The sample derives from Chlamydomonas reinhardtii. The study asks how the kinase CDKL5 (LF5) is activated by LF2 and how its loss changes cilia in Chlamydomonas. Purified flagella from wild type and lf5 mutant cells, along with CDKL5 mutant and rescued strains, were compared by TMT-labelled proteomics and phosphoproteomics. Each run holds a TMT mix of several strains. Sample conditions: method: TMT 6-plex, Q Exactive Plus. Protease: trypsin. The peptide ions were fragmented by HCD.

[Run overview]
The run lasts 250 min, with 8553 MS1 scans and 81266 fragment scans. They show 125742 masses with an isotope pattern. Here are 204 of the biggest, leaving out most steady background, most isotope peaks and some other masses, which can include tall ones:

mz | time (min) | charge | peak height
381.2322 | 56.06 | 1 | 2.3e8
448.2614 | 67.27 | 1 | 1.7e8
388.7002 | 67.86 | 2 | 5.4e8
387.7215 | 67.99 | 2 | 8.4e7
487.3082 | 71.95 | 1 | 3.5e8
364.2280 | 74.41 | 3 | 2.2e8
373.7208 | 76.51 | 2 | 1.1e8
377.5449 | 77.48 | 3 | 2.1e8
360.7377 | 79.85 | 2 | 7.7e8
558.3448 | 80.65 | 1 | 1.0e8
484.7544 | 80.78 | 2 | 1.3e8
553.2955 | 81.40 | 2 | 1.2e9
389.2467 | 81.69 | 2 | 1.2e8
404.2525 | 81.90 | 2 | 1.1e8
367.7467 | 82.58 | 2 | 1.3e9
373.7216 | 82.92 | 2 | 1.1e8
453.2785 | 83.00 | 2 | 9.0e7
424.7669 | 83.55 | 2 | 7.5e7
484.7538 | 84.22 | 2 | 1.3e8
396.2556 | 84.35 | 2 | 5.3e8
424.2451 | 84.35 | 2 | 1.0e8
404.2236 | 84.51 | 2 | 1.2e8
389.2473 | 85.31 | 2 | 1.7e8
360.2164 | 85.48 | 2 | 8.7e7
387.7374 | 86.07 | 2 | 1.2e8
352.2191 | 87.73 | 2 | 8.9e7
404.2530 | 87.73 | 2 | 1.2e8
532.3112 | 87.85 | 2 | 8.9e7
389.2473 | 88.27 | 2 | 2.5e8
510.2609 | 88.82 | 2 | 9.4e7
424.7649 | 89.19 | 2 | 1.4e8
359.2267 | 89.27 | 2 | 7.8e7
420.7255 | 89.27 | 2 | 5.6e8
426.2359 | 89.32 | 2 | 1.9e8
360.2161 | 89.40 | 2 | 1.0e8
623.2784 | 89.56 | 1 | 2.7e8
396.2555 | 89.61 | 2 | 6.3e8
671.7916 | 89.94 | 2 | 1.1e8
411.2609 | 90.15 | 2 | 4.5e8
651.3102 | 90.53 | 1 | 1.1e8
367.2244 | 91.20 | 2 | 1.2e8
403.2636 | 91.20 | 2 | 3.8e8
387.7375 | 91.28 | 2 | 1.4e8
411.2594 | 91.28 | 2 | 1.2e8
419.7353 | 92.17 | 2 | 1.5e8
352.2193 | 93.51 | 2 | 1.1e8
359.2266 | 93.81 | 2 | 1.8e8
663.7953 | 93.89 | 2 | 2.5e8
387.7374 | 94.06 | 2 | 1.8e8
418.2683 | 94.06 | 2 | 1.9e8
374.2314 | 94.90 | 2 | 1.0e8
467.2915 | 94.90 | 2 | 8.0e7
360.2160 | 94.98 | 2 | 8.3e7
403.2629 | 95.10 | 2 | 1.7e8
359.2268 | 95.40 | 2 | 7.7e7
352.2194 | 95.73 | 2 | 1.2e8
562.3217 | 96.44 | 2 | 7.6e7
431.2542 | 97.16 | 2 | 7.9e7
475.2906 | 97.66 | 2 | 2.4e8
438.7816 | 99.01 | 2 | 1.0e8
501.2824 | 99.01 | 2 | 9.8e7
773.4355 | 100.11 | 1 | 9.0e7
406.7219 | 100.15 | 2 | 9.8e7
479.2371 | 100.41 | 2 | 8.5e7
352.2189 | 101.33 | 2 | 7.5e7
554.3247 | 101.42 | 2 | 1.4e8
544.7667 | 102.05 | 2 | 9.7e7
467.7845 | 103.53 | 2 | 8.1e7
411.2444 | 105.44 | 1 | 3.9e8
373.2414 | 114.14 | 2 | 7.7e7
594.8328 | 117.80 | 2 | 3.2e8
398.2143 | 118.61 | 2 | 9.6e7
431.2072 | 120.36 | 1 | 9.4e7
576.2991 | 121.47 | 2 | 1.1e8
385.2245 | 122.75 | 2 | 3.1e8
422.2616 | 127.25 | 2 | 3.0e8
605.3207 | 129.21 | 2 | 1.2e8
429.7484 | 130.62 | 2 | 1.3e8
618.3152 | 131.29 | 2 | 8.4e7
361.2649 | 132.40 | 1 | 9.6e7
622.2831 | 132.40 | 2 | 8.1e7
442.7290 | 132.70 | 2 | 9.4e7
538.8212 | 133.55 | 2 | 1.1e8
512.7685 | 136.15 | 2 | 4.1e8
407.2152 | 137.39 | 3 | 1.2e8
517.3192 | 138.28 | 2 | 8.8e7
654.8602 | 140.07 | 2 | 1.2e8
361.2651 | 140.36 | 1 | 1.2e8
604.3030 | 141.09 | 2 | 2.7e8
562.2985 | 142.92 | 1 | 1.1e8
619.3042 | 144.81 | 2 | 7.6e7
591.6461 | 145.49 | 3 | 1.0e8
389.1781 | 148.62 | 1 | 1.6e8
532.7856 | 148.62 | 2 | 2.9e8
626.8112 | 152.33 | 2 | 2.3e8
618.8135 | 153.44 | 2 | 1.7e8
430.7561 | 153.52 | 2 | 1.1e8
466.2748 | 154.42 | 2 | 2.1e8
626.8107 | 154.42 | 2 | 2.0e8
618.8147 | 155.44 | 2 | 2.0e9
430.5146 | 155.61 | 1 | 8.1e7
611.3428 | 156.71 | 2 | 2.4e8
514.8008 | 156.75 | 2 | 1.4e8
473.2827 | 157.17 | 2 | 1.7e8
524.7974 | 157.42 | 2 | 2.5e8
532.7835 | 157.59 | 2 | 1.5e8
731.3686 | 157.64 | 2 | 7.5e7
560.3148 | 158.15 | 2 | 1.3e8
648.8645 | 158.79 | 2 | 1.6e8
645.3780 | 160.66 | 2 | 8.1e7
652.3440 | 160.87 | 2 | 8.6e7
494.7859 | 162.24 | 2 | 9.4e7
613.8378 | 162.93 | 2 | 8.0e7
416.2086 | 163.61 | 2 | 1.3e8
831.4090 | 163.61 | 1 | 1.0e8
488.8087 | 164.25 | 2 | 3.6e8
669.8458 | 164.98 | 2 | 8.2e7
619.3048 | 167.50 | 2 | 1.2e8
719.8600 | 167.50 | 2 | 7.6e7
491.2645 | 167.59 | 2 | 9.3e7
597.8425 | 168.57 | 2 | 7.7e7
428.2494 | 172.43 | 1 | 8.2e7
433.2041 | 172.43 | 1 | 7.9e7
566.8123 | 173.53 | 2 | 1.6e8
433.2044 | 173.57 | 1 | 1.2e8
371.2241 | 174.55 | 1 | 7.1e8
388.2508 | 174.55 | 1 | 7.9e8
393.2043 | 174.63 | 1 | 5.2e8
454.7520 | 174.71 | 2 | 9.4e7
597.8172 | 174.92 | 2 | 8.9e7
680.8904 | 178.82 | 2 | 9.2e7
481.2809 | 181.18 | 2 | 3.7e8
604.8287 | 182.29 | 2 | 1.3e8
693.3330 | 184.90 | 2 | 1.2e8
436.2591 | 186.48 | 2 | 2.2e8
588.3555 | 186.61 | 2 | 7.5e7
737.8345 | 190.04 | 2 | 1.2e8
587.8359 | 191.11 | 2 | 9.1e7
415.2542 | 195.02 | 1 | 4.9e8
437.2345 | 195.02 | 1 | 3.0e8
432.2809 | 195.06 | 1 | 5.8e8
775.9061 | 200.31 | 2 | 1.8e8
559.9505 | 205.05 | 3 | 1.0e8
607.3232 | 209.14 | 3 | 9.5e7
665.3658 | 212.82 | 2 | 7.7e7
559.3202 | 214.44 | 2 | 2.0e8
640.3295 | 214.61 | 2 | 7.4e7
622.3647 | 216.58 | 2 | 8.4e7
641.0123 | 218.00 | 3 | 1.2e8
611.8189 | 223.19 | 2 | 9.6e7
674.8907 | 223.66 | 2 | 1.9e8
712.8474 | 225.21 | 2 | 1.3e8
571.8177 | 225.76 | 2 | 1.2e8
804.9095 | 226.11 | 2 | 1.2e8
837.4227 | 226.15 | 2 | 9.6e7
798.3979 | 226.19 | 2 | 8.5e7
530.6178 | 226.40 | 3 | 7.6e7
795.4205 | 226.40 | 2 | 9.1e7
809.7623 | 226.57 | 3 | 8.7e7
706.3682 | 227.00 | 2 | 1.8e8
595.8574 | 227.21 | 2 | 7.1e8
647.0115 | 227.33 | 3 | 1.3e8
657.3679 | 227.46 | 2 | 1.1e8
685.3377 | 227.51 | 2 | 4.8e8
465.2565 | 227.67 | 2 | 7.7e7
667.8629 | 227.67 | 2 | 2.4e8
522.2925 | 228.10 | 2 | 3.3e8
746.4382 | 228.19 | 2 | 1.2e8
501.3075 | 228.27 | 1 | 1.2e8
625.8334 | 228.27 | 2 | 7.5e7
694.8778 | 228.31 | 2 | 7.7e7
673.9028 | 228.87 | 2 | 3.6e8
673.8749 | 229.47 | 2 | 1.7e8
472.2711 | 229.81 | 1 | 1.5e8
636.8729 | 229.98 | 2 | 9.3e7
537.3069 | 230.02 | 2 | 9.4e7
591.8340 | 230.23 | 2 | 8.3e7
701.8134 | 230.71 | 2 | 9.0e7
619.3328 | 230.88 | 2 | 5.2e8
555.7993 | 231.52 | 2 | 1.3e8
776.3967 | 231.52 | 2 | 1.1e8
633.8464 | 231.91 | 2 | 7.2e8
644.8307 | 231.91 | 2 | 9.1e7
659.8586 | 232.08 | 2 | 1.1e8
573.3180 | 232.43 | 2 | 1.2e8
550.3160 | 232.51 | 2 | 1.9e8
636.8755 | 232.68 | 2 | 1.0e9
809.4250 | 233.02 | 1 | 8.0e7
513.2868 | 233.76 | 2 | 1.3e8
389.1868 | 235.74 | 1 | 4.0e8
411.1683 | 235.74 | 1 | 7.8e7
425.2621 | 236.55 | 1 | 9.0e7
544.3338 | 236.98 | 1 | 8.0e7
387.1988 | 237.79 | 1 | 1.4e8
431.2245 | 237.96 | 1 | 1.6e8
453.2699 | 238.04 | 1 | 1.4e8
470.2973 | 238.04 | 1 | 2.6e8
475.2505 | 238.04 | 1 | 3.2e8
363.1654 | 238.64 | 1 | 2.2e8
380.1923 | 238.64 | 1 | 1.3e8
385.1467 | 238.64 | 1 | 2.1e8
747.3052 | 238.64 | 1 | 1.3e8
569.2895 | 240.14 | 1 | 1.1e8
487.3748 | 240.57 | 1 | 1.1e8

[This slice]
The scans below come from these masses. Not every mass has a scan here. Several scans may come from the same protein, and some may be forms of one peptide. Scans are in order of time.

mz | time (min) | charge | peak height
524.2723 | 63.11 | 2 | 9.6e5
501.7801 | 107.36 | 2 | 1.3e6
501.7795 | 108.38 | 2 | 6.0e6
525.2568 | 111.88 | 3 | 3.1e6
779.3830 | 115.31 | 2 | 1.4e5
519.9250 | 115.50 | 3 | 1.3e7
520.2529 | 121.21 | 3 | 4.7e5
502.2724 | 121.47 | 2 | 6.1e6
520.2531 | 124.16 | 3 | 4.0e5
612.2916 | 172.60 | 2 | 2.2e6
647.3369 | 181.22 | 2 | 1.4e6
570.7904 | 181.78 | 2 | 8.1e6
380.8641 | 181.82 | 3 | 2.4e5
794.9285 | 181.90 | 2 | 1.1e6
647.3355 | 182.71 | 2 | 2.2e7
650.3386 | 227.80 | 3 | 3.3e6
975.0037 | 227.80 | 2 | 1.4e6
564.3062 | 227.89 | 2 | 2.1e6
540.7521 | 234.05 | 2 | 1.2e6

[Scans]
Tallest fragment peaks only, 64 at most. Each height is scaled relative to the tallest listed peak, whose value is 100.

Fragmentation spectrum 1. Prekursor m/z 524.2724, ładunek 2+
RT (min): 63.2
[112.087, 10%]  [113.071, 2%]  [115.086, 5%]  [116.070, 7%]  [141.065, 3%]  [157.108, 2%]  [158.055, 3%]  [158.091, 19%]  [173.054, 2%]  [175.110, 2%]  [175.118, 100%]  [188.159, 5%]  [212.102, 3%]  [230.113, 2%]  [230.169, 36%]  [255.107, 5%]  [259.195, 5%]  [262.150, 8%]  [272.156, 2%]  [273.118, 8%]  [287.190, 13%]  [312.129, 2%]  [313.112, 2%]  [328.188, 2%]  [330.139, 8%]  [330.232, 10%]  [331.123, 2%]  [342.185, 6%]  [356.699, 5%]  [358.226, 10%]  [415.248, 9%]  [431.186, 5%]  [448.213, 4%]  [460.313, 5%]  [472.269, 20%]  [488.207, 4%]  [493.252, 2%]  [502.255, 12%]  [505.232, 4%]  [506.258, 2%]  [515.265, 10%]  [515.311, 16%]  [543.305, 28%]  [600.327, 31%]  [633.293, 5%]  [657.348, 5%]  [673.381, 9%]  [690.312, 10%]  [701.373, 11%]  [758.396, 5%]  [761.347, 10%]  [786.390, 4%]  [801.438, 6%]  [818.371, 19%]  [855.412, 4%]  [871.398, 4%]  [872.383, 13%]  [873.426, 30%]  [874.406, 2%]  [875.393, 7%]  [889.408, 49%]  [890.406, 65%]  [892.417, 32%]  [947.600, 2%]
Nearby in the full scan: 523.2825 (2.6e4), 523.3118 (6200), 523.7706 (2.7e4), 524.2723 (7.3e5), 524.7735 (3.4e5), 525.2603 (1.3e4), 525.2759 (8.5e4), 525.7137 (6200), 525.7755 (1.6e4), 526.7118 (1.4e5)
Leading candidate: [+229.1629]-GAGGAGTGDR
Match confidence: 0.99
Protein: 4-hydroxyphenylpyruvate dioxygenase (hppd1, C0M659)
Fragment annotation:
175.118 → y1
448.213 → y4
505.232 → y5
633.293 → y7
690.312 → y8
761.347 → y9
287.190 → b1
358.226 → b2
415.248 → b3
472.269 → b4
543.305 → b5
600.327 → b6
701.373 → b7
758.396 → b8
873.426 → b9
157.108 → y1-H2O
158.091 → y1-NH3
273.118 → y2-NH3
330.139 → y3-NH3
431.186 → y4-NH3
488.207 → y5-NH3
855.412 → b9-H2O
259.195 → a1
330.232 → a2
515.311 → a5
673.381 → a7
515.265 → precursor-H2O++
173.054 → int. GD
212.102 → int. AGT-H2O
230.113 → int. AGT
331.123 → int. GTGD
112.087 → imm. R-NH3
230.169 → cleaved tag

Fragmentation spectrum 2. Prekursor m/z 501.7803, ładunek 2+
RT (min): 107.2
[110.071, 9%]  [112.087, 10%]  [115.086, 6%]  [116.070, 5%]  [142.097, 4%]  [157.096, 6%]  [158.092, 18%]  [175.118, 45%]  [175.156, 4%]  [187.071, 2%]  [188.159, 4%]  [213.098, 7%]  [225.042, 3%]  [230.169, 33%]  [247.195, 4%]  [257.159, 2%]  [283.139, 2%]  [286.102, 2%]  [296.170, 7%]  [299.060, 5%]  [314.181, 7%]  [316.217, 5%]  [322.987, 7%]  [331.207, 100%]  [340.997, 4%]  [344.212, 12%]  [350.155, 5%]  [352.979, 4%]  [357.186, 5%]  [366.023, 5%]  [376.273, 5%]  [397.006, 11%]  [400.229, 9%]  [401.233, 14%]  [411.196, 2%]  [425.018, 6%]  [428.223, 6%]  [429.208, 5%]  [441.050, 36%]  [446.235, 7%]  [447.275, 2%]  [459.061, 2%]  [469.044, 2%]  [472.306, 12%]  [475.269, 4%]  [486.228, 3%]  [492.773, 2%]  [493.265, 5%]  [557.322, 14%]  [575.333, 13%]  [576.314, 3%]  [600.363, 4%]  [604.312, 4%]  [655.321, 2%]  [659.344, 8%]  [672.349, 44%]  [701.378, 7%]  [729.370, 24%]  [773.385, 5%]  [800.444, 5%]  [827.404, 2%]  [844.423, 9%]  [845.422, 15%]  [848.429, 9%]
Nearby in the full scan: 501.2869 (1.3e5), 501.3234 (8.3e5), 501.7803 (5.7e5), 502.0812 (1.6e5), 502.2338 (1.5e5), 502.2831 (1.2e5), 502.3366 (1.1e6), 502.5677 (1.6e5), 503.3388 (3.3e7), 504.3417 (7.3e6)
Leading candidate: [+229.1629]-NGVGDGVR
Match confidence: 0.99
Protein: EFHB C-terminal EF-hand domain-containing protein (CHLRE_18g749947v5, A0A2K3CNK8)
Fragment annotation:
175.118 → y1
331.207 → y3
446.235 → y4
659.344 → y7
344.212 → b1
401.233 → b2
557.322 → b4
672.349 → b5
729.370 → b6
158.092 → y1-NH3
257.159 → y2-NH3
314.181 → y3-NH3
428.223 → y4-H2O
429.208 → y4-NH3
486.228 → y5-NH3
655.321 → b5-NH3
316.217 → a1
472.306 → a3
701.378 → a6
492.773 → precursor-H2O++
493.265 → precursor-NH3++
157.096 → int. GV
112.087 → imm. R-NH3
230.169 → cleaved tag

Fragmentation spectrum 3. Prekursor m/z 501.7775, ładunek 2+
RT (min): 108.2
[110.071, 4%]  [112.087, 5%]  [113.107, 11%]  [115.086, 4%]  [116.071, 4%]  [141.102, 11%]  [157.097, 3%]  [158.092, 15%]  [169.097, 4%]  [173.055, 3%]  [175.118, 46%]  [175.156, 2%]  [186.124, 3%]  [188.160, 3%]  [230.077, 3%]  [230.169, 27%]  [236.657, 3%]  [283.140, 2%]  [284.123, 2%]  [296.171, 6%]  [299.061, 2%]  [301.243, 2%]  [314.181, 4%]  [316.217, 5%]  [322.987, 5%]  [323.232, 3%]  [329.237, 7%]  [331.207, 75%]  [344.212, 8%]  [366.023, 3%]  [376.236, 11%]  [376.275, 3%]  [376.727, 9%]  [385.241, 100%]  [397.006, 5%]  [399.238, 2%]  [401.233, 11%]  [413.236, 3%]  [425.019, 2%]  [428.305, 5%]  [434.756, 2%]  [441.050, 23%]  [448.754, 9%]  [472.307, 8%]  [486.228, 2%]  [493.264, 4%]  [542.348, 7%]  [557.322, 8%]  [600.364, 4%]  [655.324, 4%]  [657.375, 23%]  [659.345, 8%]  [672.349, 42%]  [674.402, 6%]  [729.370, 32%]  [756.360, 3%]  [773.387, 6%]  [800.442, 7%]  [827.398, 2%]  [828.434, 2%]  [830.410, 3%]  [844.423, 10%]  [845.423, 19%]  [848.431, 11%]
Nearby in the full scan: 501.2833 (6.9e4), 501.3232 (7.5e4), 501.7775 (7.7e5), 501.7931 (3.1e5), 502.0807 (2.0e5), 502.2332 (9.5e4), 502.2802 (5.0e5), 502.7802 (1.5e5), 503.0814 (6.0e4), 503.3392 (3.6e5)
The same precursor as scan 2. Shared peaks include that scan's b1, b2, b4, b5, b6, y1, y3 and y7.
Leading candidate: [+229.1629]-NGVGDGVR
Match confidence: 0.90
Protein: EFHB C-terminal EF-hand domain-containing protein (CHLRE_18g749947v5, A0A2K3CNK8)
Fragment annotation:
175.118 → y1
331.207 → y3
659.345 → y7
344.212 → b1
401.233 → b2
557.322 → b4
672.349 → b5
729.370 → b6
828.434 → b7
158.092 → y1-NH3
314.181 → y3-NH3
486.228 → y5-NH3
655.324 → b5-NH3
316.217 → a1
472.307 → a3
800.442 → a7
493.264 → precursor-NH3++
157.097 → int. GV
173.055 → int. GD
230.077 → int. GDG
112.087 → imm. R-NH3
230.169 → cleaved tag

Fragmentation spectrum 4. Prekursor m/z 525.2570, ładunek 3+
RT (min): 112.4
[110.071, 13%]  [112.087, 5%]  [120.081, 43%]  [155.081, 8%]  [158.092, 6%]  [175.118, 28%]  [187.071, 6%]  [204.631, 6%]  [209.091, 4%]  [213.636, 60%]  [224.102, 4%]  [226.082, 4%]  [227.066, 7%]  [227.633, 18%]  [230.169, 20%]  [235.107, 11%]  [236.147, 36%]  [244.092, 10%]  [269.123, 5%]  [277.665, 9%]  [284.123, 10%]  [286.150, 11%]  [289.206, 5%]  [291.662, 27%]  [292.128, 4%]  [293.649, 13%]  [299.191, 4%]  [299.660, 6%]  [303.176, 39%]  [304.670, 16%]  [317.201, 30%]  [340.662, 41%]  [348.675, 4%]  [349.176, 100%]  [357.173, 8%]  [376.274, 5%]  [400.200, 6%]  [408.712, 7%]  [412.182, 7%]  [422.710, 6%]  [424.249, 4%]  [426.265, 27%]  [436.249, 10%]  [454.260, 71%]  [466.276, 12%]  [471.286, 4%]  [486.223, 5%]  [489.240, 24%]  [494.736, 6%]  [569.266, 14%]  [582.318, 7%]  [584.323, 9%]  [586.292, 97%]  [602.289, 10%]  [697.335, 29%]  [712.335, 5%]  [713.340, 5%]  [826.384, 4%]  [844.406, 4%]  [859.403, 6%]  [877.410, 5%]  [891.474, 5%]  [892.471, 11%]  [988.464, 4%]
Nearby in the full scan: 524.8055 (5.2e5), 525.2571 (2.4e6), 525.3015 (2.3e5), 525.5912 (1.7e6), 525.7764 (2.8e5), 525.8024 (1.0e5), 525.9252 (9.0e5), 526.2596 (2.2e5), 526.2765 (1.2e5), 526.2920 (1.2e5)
Leading candidate: no peptide assigned

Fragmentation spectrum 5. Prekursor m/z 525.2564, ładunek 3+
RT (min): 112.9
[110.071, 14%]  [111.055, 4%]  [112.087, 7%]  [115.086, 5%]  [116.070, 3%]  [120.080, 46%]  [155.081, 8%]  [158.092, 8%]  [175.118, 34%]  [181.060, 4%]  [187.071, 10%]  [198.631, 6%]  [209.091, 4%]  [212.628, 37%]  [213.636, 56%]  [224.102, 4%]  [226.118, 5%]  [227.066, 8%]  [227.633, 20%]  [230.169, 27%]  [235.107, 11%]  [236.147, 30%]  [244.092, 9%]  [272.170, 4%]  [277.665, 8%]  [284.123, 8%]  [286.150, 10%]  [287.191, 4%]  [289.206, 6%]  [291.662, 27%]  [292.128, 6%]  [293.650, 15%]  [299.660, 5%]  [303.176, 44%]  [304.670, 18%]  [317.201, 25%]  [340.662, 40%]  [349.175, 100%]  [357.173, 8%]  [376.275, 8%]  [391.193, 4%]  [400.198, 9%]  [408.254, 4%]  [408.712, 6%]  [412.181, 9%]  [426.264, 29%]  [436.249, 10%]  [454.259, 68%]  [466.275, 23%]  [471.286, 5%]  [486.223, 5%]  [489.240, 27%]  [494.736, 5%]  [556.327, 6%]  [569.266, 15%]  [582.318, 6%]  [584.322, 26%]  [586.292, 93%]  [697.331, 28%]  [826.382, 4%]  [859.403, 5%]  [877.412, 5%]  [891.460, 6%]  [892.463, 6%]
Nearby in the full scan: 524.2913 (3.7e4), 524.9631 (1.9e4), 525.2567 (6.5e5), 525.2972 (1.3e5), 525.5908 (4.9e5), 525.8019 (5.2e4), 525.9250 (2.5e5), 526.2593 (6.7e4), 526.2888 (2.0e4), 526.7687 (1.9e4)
Leading candidate: unassigned

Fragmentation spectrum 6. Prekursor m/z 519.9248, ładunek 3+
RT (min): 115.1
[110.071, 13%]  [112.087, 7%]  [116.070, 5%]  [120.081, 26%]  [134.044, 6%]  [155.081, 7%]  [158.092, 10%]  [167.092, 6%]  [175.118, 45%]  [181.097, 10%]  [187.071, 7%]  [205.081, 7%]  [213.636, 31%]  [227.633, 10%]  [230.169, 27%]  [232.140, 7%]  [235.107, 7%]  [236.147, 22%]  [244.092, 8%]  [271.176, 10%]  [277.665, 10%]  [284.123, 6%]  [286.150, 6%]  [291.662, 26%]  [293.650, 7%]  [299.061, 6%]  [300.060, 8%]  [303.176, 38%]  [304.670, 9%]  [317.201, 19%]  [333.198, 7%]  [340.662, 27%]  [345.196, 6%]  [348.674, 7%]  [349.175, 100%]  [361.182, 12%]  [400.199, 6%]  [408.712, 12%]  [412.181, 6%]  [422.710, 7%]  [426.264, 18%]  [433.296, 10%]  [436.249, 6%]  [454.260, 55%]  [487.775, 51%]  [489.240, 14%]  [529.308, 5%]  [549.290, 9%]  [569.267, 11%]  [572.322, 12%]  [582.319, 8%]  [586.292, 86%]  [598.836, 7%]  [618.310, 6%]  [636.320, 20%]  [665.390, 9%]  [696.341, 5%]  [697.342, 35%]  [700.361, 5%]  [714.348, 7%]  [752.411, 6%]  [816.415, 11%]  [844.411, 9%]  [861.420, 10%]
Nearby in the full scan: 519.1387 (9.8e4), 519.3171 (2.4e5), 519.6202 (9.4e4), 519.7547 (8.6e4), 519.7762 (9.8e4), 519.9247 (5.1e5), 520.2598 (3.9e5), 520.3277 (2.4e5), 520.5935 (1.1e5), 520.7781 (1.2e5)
Leading candidate: [+229.1629]-SHQDFQPGEQR
Match confidence: 0.99
Protein: EFHB C-terminal EF-hand domain-containing protein (CHLRE_18g749947v5, A0A2K3CNK8)
Fragment annotation:
175.118 → y1
303.176 → y2
489.240 → y4
586.292 → y5
293.650 → y5++
714.348 → y6
861.420 → y7
317.201 → b1
454.260 → b2
227.633 → b2++
582.319 → b3
291.662 → b3++
697.342 → b4
349.175 → b4++
844.411 → b5
422.710 → b5++
158.092 → y1-NH3
286.150 → y2-NH3
569.267 → y5-NH3
696.341 → y6-H2O
348.674 → y6-H2O++
436.249 → b2-H2O
340.662 → b4-NH3++
426.264 → a2
816.415 → a5
155.081 → int. PG
187.071 → int. GE
244.092 → int. QD
284.123 → int. PGE
412.181 → int. QPGE
110.071 → imm. H
112.087 → imm. R-NH3
120.081 → imm. F
230.169 → cleaved tag

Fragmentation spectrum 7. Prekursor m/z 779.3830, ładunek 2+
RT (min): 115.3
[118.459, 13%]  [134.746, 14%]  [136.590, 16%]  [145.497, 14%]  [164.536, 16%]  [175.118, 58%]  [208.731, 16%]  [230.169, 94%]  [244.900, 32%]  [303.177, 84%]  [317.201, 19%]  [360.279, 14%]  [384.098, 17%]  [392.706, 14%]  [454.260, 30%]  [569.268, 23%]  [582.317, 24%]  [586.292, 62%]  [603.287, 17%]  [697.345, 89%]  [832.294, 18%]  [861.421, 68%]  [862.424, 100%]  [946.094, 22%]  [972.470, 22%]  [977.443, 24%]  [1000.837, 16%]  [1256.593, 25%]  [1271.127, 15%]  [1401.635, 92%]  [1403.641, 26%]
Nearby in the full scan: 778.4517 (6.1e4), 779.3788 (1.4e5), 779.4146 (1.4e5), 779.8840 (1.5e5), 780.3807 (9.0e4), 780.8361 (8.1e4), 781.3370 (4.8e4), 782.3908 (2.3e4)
Same neutral mass as scan 6, at another charge and at about the same time. Shared peaks include that scan's b1, b2, b3, b4, y1, y2, y5 and y7.
Leading candidate: [+229.1629]-SHQDFQPGEQR
Match confidence: 0.99
Protein: EFHB C-terminal EF-hand domain-containing protein (CHLRE_18g749947v5, A0A2K3CNK8)
Fragment annotation:
175.118 → y1
303.177 → y2
586.292 → y5
861.421 → y7
317.201 → b1
454.260 → b2
582.317 → b3
697.345 → b4
972.470 → b6
569.268 → y5-NH3
230.169 → cleaved tag

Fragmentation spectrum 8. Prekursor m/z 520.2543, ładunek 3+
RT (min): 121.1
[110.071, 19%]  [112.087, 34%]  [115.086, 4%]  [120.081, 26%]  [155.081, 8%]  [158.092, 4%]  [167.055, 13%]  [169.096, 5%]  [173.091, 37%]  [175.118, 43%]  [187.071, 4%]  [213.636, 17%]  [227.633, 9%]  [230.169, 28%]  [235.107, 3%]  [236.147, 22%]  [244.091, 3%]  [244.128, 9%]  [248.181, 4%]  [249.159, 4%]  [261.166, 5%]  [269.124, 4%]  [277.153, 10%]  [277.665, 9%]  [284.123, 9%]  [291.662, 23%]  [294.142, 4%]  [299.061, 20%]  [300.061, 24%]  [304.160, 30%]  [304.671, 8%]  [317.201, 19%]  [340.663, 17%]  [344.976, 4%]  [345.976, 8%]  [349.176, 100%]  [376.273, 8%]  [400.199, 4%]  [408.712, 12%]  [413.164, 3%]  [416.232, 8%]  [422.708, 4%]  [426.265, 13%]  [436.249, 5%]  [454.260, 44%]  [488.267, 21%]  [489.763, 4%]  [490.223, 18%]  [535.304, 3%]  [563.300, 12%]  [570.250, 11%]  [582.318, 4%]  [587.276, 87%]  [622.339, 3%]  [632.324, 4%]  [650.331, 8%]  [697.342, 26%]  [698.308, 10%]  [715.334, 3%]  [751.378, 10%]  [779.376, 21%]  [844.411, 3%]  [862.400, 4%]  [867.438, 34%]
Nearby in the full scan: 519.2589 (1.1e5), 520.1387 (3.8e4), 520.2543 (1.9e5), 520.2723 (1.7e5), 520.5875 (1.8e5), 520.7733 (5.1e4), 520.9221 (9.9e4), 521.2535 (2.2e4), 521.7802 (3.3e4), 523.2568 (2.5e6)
Against scan 6, this peptide measures about 0.99 Da heavier. Shared peaks include scan 6's b2++, b3, b3++, b4, b4++, b5, b5++ and y1. Shifted by that mass, divided by the ion's charge: that scan's y2 to 304.160, y4 to 490.223, y5 to 587.276, y5++ to 294.142, y6 to 715.334.
Leading candidate: [+229.1629]-SHQDFQPGEQ[+0.9840]R
Match confidence: 0.99
Protein: EFHB C-terminal EF-hand domain-containing protein (CHLRE_18g749947v5, A0A2K3CNK8)
Fragment annotation:
175.118 → y1
304.160 → y2
490.223 → y4
587.276 → y5
294.142 → y5++
715.334 → y6
862.400 → y7
317.201 → b1
454.260 → b2
227.633 → b2++
582.318 → b3
291.662 → b3++
697.342 → b4
349.176 → b4++
844.411 → b5
422.708 → b5++
158.092 → y1-NH3
570.250 → y5-NH3
698.308 → y6-NH3
436.249 → b2-H2O
340.663 → b4-NH3++
426.265 → a2
155.081 → int. PG
187.071 → int. GE
244.091 → int. QD
284.123 → int. PGE
413.164 → int. PGEQ[+0.9840]
110.071 → imm. H
112.087 → imm. R-NH3
120.081 → imm. F
230.169 → cleaved tag

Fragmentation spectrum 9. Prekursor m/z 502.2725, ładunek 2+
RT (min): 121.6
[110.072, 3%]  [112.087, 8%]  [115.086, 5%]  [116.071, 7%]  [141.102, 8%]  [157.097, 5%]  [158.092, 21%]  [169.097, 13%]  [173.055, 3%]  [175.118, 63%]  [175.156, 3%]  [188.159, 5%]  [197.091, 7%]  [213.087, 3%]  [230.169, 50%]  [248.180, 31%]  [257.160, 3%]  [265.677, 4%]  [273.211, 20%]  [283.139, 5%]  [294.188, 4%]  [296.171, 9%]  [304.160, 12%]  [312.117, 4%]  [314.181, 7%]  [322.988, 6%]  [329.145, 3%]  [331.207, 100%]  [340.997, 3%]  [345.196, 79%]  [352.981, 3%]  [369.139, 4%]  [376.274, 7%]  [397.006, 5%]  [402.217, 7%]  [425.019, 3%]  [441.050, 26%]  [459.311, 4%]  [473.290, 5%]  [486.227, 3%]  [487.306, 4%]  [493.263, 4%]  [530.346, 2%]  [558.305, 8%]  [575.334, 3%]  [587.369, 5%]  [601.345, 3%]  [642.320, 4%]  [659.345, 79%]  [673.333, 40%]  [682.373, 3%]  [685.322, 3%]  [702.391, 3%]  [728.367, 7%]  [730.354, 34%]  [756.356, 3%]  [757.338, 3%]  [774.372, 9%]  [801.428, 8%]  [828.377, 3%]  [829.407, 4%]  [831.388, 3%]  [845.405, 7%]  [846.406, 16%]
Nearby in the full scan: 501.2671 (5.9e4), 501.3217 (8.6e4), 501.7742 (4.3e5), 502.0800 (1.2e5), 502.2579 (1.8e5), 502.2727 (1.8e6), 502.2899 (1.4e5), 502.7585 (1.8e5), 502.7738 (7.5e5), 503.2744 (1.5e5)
Compared with scan 2, the neutral mass is about 0.98 Da heavier. The peaks in common include scan 2's y1, y3 and y7. Moved by the same mass: that scan's b1 to 345.196, b2 to 402.217, b4 to 558.305, b5 to 673.333, b6 to 730.354.
Leading candidate: [+229.1629]-N[+0.9840]GVGDGVR
Match confidence: 0.99
Protein: EFHB C-terminal EF-hand domain-containing protein (CHLRE_18g749947v5, A0A2K3CNK8)
Fragment annotation:
175.118 → y1
331.207 → y3
659.345 → y7
345.196 → b1
402.217 → b2
558.305 → b4
673.333 → b5
730.354 → b6
158.092 → y1-NH3
257.160 → y2-NH3
314.181 → y3-NH3
486.227 → y5-NH3
642.320 → y7-NH3
473.290 → a3
493.263 → precursor-H2O++
157.097 → int. GV
173.055 → int. GD
329.145 → int. GVGD
112.087 → imm. R-NH3
230.169 → cleaved tag

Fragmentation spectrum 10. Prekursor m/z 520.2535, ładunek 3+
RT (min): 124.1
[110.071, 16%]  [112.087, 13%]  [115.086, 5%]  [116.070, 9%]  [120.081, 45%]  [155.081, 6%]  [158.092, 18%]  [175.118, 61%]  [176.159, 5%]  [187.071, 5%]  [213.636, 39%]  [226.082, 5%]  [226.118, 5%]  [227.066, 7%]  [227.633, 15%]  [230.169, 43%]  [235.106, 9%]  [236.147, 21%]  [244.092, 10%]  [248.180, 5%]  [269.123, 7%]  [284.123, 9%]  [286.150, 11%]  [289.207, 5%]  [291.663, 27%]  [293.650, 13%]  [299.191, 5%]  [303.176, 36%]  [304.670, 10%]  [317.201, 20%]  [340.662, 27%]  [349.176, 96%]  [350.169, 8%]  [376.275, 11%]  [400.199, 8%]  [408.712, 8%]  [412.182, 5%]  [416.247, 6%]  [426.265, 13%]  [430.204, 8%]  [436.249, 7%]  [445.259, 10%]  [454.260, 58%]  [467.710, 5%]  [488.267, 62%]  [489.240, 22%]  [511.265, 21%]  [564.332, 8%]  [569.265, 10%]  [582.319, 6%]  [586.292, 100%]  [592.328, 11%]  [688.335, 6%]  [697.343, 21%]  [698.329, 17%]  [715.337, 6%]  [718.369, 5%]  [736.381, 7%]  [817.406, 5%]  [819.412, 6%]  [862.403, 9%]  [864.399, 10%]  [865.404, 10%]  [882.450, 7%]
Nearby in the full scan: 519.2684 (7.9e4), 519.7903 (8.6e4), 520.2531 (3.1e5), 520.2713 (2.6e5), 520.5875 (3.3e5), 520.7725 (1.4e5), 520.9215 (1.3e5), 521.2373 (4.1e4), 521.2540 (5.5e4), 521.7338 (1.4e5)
The same precursor as scan 8, but 3 min later. A modification may sit on another residue here, which would move the fragments between the two sites. Recurring here: scan 8's b2++, b3, b3++, b4, b4++, y1, y6 and y7.
Leading candidate: [+229.1629]-SHQDFQ[+0.9840]PGEQR
Match confidence: 0.99
Protein: EFHB C-terminal EF-hand domain-containing protein (CHLRE_18g749947v5, A0A2K3CNK8)
Fragment annotation:
175.118 → y1
303.176 → y2
489.240 → y4
586.292 → y5
293.650 → y5++
715.337 → y6
862.403 → y7
317.201 → b1
454.260 → b2
227.633 → b2++
582.319 → b3
291.663 → b3++
697.343 → b4
349.176 → b4++
158.092 → y1-NH3
286.150 → y2-NH3
569.265 → y5-NH3
436.249 → b2-H2O
340.662 → b4-NH3++
289.207 → a1
426.265 → a2
155.081 → int. PG
187.071 → int. GE
244.092 → int. QD
284.123 → int. Q[+0.9840]PG
412.182 → int. PGEQ
110.071 → imm. H
112.087 → imm. R-NH3
120.081 → imm. F
230.169 → cleaved tag

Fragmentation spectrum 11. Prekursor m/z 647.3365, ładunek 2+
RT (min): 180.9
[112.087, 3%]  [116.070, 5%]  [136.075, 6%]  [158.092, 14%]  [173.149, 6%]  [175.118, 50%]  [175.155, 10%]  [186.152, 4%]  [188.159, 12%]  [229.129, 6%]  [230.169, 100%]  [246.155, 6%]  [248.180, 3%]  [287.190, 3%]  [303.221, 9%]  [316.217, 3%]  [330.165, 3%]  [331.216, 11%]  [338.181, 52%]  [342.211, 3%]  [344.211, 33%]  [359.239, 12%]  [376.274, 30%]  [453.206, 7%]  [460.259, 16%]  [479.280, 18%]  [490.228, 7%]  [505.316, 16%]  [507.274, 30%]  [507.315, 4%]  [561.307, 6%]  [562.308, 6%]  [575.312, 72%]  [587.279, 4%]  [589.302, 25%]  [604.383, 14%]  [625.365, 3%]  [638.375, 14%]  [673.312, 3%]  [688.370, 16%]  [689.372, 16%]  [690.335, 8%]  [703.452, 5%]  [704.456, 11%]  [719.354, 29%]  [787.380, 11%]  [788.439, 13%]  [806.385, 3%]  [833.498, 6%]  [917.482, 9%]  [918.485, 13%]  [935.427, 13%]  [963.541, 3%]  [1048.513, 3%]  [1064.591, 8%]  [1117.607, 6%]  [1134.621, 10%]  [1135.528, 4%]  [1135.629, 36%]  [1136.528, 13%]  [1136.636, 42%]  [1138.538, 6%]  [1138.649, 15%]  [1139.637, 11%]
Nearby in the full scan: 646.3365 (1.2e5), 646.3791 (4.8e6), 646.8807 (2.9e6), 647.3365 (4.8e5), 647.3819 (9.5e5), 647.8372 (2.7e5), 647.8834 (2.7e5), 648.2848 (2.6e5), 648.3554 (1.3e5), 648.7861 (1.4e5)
Leading candidate: [+229.1629]-NYPDSELAR
Match confidence: 0.99
Protein: EFHB C-terminal EF-hand domain-containing protein (CHLRE_18g749947v5, A0A2K3CNK8)
Fragment annotation:
175.118 → y1
246.155 → y2
359.239 → y3
575.312 → y5
690.335 → y6
344.211 → b1
507.274 → b2
719.354 → b4
806.385 → b5
935.427 → b6
1048.513 → b7
158.092 → y1-NH3
229.129 → y2-NH3
342.211 → y3-NH3
673.312 → y6-NH3
316.217 → a1
479.280 → a2
330.165 → int. SEL
112.087 → imm. R-NH3
136.075 → imm. Y
230.169 → cleaved tag
Further peaks fit a co-eluting peptide: [+229.1629]-TEEVVEK[+229.1629], charge 2, m/z 646.38; its peaks: y1 376.274, b2 460.259, y2 505.316, b3 589.302, y3 604.383, b4 688.370, y4 703.452

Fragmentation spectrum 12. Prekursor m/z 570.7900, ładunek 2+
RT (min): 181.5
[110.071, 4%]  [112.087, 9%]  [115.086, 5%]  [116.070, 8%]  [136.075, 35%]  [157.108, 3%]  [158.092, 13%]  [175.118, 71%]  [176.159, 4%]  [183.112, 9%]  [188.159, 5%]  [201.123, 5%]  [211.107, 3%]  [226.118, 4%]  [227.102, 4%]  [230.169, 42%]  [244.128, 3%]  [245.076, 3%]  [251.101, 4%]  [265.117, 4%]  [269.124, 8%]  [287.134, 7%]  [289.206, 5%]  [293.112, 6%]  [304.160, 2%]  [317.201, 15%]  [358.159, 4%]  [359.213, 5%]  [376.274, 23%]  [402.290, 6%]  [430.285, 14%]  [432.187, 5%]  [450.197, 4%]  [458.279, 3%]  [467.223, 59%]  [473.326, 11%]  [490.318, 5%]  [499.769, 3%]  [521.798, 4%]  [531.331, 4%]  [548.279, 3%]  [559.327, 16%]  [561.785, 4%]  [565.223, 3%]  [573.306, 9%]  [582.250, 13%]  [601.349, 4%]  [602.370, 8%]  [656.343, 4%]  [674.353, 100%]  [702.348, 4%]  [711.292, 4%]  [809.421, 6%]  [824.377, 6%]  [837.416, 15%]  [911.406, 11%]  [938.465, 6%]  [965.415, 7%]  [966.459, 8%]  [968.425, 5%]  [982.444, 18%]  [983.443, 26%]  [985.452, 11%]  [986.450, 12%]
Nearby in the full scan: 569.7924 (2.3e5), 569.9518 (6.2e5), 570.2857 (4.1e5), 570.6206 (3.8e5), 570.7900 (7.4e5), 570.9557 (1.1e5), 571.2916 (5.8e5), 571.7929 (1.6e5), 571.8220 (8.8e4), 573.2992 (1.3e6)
Leading candidate: [+229.1629]-SIEDYER
Match confidence: 0.99
Protein: 4-hydroxyphenylpyruvate dioxygenase (hppd1, C0M659)
Fragment annotation:
175.118 → y1
304.160 → y2
467.223 → y3
582.250 → y4
711.292 → y5
824.377 → y6
317.201 → b1
430.285 → b2
559.327 → b3
674.353 → b4
837.416 → b5
966.459 → b6
157.108 → y1-H2O
158.092 → y1-NH3
287.134 → y2-NH3
450.197 → y3-NH3
565.223 → y4-NH3
656.343 → b4-H2O
289.206 → a1
402.290 → a2
531.331 → a3
809.421 → a5
938.465 → a6
561.785 → precursor-H2O++
245.076 → int. ED
265.117 → int. YE-CO
293.112 → int. YE
358.159 → int. IED
112.087 → imm. R-NH3
136.075 → imm. Y
230.169 → cleaved tag

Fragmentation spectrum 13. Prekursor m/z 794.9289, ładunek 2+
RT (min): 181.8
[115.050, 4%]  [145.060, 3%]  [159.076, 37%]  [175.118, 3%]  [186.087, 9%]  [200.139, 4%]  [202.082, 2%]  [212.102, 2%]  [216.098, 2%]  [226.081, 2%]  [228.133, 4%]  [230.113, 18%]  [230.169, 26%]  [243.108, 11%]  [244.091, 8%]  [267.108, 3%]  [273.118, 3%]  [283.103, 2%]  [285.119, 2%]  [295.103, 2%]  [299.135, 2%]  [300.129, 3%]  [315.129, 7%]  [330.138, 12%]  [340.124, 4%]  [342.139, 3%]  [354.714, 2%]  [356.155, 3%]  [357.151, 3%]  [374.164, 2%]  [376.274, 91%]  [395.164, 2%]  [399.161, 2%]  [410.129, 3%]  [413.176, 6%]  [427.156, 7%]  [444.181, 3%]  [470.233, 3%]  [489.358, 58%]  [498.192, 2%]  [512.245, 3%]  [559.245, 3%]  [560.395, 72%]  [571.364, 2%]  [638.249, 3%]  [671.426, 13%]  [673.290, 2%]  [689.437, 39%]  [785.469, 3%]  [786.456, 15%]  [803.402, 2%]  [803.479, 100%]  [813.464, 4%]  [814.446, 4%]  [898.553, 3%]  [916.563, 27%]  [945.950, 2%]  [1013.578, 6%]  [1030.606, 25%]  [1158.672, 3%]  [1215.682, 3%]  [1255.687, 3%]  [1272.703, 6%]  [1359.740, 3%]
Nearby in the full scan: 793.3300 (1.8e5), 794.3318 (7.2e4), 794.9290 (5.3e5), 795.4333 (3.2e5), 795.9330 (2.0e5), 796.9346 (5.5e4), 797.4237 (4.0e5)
Leading candidate: SAASGGQNINEALK[+229.1629]
Match confidence: 0.99
Protein: EFHB C-terminal EF-hand domain-containing protein (CHLRE_18g749947v5, A0A2K3CNK8)
Fragment annotation:
376.274 → y1
489.358 → y2
560.395 → y3
689.437 → y4
803.479 → y5
916.563 → y6
1030.606 → y7
1158.672 → y8
1215.682 → y9
1272.703 → y10
1359.740 → y11
159.076 → b2
230.113 → b3
374.164 → b5
559.245 → b7
673.290 → b8
671.426 → y4-H2O
785.469 → y5-H2O
786.456 → y5-NH3
898.553 → y6-H2O
1013.578 → y7-NH3
1255.687 → y10-NH3
212.102 → b3-H2O
299.135 → b4-H2O
356.155 → b5-H2O
413.176 → b6-H2O
115.050 → int. GG
145.060 → int. SG
186.087 → int. GQ
200.139 → int. NI-CO
202.082 → int. SGG
216.098 → int. ASG
226.081 → int. NE-H2O
228.133 → int. NI
243.108 → int. QN
244.091 → int. NE
273.118 → int. ASGG
300.129 → int. GQN
315.129 → int. NEA
330.138 → int. SGGQ
357.151 → int. GGQN
470.233 → int. QNIN
230.169 → cleaved tag

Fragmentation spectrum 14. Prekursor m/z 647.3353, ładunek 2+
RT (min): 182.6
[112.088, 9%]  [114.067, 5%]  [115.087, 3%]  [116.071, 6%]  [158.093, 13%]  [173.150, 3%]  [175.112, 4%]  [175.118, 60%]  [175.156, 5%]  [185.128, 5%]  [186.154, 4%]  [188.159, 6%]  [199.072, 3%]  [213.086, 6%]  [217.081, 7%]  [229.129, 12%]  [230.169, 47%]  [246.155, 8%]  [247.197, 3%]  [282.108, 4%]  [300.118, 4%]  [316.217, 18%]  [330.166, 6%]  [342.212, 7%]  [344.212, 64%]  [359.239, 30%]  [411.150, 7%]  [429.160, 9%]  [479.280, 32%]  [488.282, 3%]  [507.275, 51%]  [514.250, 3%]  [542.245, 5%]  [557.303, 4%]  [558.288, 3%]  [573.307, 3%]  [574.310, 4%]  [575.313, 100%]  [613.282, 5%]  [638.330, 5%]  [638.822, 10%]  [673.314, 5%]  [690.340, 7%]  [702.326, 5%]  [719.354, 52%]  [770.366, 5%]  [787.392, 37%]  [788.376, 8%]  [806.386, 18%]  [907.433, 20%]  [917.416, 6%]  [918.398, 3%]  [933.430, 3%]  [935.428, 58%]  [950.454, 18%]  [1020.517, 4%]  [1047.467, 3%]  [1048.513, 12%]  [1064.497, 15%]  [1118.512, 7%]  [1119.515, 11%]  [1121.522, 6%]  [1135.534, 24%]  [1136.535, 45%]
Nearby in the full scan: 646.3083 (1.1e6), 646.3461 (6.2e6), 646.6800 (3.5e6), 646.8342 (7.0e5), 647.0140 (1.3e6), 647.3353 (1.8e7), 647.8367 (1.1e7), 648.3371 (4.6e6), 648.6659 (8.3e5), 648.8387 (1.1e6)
The same precursor as scan 11, but 2 min later. Recurring here: scan 11's b5, b6, b7, y1, y2, y3, y5 and y6.
Leading candidate: [+229.1629]-NYPDSELAR
Match confidence: 0.99
Protein: EFHB C-terminal EF-hand domain-containing protein (CHLRE_18g749947v5, A0A2K3CNK8)
Fragment annotation:
175.118 → y1
246.155 → y2
359.239 → y3
488.282 → y4
575.313 → y5
690.340 → y6
787.392 → y7
950.454 → y8
344.212 → b1
507.275 → b2
719.354 → b4
806.386 → b5
935.428 → b6
1048.513 → b7
158.093 → y1-NH3
229.129 → y2-NH3
342.212 → y3-NH3
557.303 → y5-H2O
558.288 → y5-NH3
673.314 → y6-NH3
770.366 → y7-NH3
933.430 → y8-NH3
702.326 → b4-NH3
788.376 → b5-H2O
917.416 → b6-H2O
918.398 → b6-NH3
316.217 → a1
479.280 → a2
907.433 → a6
1020.517 → a7
638.330 → precursor-H2O++
638.822 → precursor-NH3++
185.128 → int. LA
199.072 → int. SE-H2O
213.086 → int. PD
217.081 → int. SE
282.108 → int. PDS-H2O
300.118 → int. PDS
330.166 → int. SEL
429.160 → int. PDSE
542.245 → int. PDSEL
613.282 → int. PDSELA
112.088 → imm. R-NH3
230.169 → cleaved tag

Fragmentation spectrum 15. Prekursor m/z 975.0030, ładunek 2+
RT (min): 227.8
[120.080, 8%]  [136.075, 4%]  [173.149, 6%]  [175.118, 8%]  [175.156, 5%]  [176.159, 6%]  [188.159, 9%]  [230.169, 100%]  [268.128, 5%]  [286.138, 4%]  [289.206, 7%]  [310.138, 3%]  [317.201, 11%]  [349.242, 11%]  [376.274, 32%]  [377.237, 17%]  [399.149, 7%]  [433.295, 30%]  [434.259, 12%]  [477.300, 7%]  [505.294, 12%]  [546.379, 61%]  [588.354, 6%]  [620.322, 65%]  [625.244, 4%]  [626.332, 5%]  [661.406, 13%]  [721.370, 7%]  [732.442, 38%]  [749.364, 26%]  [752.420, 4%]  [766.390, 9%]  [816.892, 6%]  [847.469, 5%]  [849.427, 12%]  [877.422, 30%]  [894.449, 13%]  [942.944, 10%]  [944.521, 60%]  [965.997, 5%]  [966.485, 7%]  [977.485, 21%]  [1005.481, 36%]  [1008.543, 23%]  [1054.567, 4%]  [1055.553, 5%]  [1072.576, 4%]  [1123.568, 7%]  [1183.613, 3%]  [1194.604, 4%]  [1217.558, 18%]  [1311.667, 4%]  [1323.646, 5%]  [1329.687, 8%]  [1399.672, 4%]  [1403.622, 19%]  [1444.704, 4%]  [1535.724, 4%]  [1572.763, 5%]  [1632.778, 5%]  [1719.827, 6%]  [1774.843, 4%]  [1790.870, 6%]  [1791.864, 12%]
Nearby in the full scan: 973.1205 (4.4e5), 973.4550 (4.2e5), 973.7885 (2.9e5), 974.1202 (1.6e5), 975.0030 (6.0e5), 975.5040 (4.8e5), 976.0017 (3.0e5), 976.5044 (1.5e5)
Leading candidate: [+229.1629]-FGADEQQPDADLGK[+229.1629]
Match confidence: 0.99
Protein: EFHB C-terminal EF-hand domain-containing protein (CHLRE_18g749947v5, A0A2K3CNK8)
Fragment annotation:
376.274 → y1
433.295 → y2
546.379 → y3
661.406 → y4
732.442 → y5
847.469 → y6
944.521 → y7
1072.576 → y8
1329.687 → y10
1444.704 → y11
1572.763 → y13
377.237 → b1
434.259 → b2
505.294 → b3
620.322 → b4
749.364 → b5
877.422 → b6
1005.481 → b7
1217.558 → b9
1403.622 → b11
1054.567 → y8-H2O
1055.553 → y8-NH3
1183.613 → y9-NH3
1311.667 → y10-H2O
349.242 → a1
477.300 → a3
721.370 → a5
849.427 → a6
977.485 → a7
965.997 → precursor-H2O++
966.485 → precursor-NH3++
286.138 → int. DLG
399.149 → int. PDAD
120.080 → imm. F
230.169 → cleaved tag

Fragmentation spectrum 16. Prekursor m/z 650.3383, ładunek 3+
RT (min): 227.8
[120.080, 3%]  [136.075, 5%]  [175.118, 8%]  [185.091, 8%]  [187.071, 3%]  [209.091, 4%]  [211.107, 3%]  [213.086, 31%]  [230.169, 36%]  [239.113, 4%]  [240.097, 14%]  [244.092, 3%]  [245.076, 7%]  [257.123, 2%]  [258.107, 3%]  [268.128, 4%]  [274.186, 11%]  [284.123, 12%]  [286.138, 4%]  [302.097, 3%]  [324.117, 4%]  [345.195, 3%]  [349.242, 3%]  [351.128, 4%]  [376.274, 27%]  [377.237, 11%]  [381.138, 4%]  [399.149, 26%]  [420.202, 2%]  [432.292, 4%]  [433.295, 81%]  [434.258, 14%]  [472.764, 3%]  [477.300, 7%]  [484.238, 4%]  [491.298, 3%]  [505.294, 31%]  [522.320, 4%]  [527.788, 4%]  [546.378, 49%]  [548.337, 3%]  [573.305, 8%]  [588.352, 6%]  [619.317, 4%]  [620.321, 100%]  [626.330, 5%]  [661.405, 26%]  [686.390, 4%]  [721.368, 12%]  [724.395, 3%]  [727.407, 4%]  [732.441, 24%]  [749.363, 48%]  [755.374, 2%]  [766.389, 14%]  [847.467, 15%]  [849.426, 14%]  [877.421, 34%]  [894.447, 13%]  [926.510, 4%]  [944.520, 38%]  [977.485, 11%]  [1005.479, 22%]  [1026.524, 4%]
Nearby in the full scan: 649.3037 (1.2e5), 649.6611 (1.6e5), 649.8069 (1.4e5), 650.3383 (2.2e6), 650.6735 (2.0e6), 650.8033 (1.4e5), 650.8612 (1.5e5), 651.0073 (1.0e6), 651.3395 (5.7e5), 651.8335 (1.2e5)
Same neutral mass as scan 15, at another charge and at about the same time. Shared peaks include scan 15's b7, y1, y2, y3, y4, y5, y6 and y7.
Leading candidate: [+229.1629]-FGADEQQPDADLGK[+229.1629]
Match confidence: 0.99
Protein: EFHB C-terminal EF-hand domain-containing protein (CHLRE_18g749947v5, A0A2K3CNK8)
Fragment annotation:
376.274 → y1
433.295 → y2
546.378 → y3
661.405 → y4
732.441 → y5
847.467 → y6
944.520 → y7
472.764 → y7++
377.237 → b1
434.258 → b2
505.294 → b3
620.321 → b4
749.363 → b5
877.421 → b6
1005.479 → b7
926.510 → y7-H2O
527.788 → y8-H2O++
349.242 → a1
477.300 → a3
721.368 → a5
849.426 → a6
977.485 → a7
185.091 → int. PD-CO
187.071 → int. AD
213.086 → int. PD
240.097 → int. EQ-H2O
244.092 → int. GAD
245.076 → int. DE
257.123 → int. QQ
258.107 → int. EQ
284.123 → int. PDA
286.138 → int. DLG
302.097 → int. DAD
399.149 → int. PDAD
120.080 → imm. F
230.169 → cleaved tag

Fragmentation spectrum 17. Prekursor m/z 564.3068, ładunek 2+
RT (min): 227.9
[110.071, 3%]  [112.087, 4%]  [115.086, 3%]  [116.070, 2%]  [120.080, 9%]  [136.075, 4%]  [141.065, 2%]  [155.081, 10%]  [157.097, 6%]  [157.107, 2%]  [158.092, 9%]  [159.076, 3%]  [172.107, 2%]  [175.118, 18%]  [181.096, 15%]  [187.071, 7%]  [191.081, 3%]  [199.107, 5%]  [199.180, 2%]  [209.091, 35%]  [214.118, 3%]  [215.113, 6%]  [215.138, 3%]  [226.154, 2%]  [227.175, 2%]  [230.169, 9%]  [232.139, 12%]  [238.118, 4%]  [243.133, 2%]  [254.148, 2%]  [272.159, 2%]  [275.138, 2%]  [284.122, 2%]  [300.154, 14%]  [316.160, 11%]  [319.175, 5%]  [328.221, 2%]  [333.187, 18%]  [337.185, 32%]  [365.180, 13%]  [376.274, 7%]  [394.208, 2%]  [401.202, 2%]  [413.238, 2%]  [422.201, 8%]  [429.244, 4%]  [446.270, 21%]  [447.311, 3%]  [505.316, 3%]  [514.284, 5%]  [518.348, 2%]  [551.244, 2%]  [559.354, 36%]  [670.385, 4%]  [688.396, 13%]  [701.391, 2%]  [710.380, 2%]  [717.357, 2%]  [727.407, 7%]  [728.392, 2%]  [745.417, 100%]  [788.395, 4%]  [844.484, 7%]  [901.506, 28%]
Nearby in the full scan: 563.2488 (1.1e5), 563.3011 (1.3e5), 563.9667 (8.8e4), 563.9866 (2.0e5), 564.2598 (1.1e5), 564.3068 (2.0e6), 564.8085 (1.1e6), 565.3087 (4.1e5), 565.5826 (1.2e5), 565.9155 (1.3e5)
Leading candidate: EPGVGELLTGR
Match confidence: 0.99
Protein: EFHB C-terminal EF-hand domain-containing protein (CHLRE_18g749947v5, A0A2K3CNK8)
Fragment annotation:
175.118 → y1
232.139 → y2
333.187 → y3
446.270 → y4
559.354 → y5
688.396 → y6
745.417 → y7
844.484 → y8
901.506 → y9
284.122 → b3
157.107 → y1-H2O
158.092 → y1-NH3
215.113 → y2-NH3
316.160 → y3-NH3
429.244 → y4-NH3
670.385 → y6-H2O
727.407 → y7-H2O
728.392 → y7-NH3
209.091 → b2-H2O
365.180 → b4-H2O
422.201 → b5-H2O
551.244 → b6-H2O
199.107 → a2
141.065 → int. TG-H2O
155.081 → int. PG
157.097 → int. GV
159.076 → int. TG
187.071 → int. GE
199.180 → int. LL-CO
214.118 → int. GVG
215.138 → int. LT
227.175 → int. LL
243.133 → int. EL
254.148 → int. PGV
272.159 → int. LTG
300.154 → int. GEL
328.221 → int. LLT
413.238 → int. GELL
112.087 → imm. R-NH3

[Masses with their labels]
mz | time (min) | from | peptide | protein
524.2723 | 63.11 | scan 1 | [+229.1629]-GAGGAGTGDR | hppd1
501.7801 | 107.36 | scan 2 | [+229.1629]-NGVGDGVR | EFHB C-terminal EF-hand domain-containing protein (A0A2K3CNK8)
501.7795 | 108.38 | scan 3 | [+229.1629]-NGVGDGVR | EFHB C-terminal EF-hand domain-containing protein (A0A2K3CNK8)
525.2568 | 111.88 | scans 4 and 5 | unknown | -
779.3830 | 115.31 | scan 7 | [+229.1629]-SHQDFQPGEQR | EFHB C-terminal EF-hand domain-containing protein (A0A2K3CNK8)
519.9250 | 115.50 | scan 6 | [+229.1629]-SHQDFQPGEQR | EFHB C-terminal EF-hand domain-containing protein (A0A2K3CNK8)
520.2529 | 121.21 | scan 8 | [+229.1629]-SHQDFQPGEQ[+0.9840]R | EFHB C-terminal EF-hand domain-containing protein (A0A2K3CNK8)
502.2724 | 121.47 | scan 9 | [+229.1629]-N[+0.9840]GVGDGVR | EFHB C-terminal EF-hand domain-containing protein (A0A2K3CNK8)
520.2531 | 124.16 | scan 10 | [+229.1629]-SHQDFQ[+0.9840]PGEQR | EFHB C-terminal EF-hand domain-containing protein (A0A2K3CNK8)
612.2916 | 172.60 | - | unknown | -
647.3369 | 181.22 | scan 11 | [+229.1629]-NYPDSELAR | EFHB C-terminal EF-hand domain-containing protein (A0A2K3CNK8)
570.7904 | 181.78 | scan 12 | [+229.1629]-SIEDYER | hppd1
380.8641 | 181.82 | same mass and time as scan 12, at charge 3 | [+229.1629]-SIEDYER | hppd1
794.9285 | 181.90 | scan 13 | SAASGGQNINEALK[+229.1629] | EFHB C-terminal EF-hand domain-containing protein (A0A2K3CNK8)
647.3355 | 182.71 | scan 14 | [+229.1629]-NYPDSELAR | EFHB C-terminal EF-hand domain-containing protein (A0A2K3CNK8)
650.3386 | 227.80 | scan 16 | [+229.1629]-FGADEQQPDADLGK[+229.1629] | EFHB C-terminal EF-hand domain-containing protein (A0A2K3CNK8)
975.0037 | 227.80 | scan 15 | [+229.1629]-FGADEQQPDADLGK[+229.1629] | EFHB C-terminal EF-hand domain-containing protein (A0A2K3CNK8)
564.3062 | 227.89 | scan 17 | EPGVGELLTGR | EFHB C-terminal EF-hand domain-containing protein (A0A2K3CNK8)
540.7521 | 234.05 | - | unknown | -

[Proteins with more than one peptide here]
- Scans 1 and 12: 2 peptides of 4-hydroxyphenylpyruvate dioxygenase (hppd1, C0M659). These scans cover residues 2-11 and 422-428 of its 432 residues.
- Scans 2, 3, 6, 7, 8, 9, 10, 11, 13, 14, 15, 16 and 17: 6 peptides of EFHB C-terminal EF-hand domain-containing protein (CHLRE_18g749947v5, A0A2K3CNK8). These scans cover residues 70-92, 169-179, 203-210 and 272-296 of its 442 residues.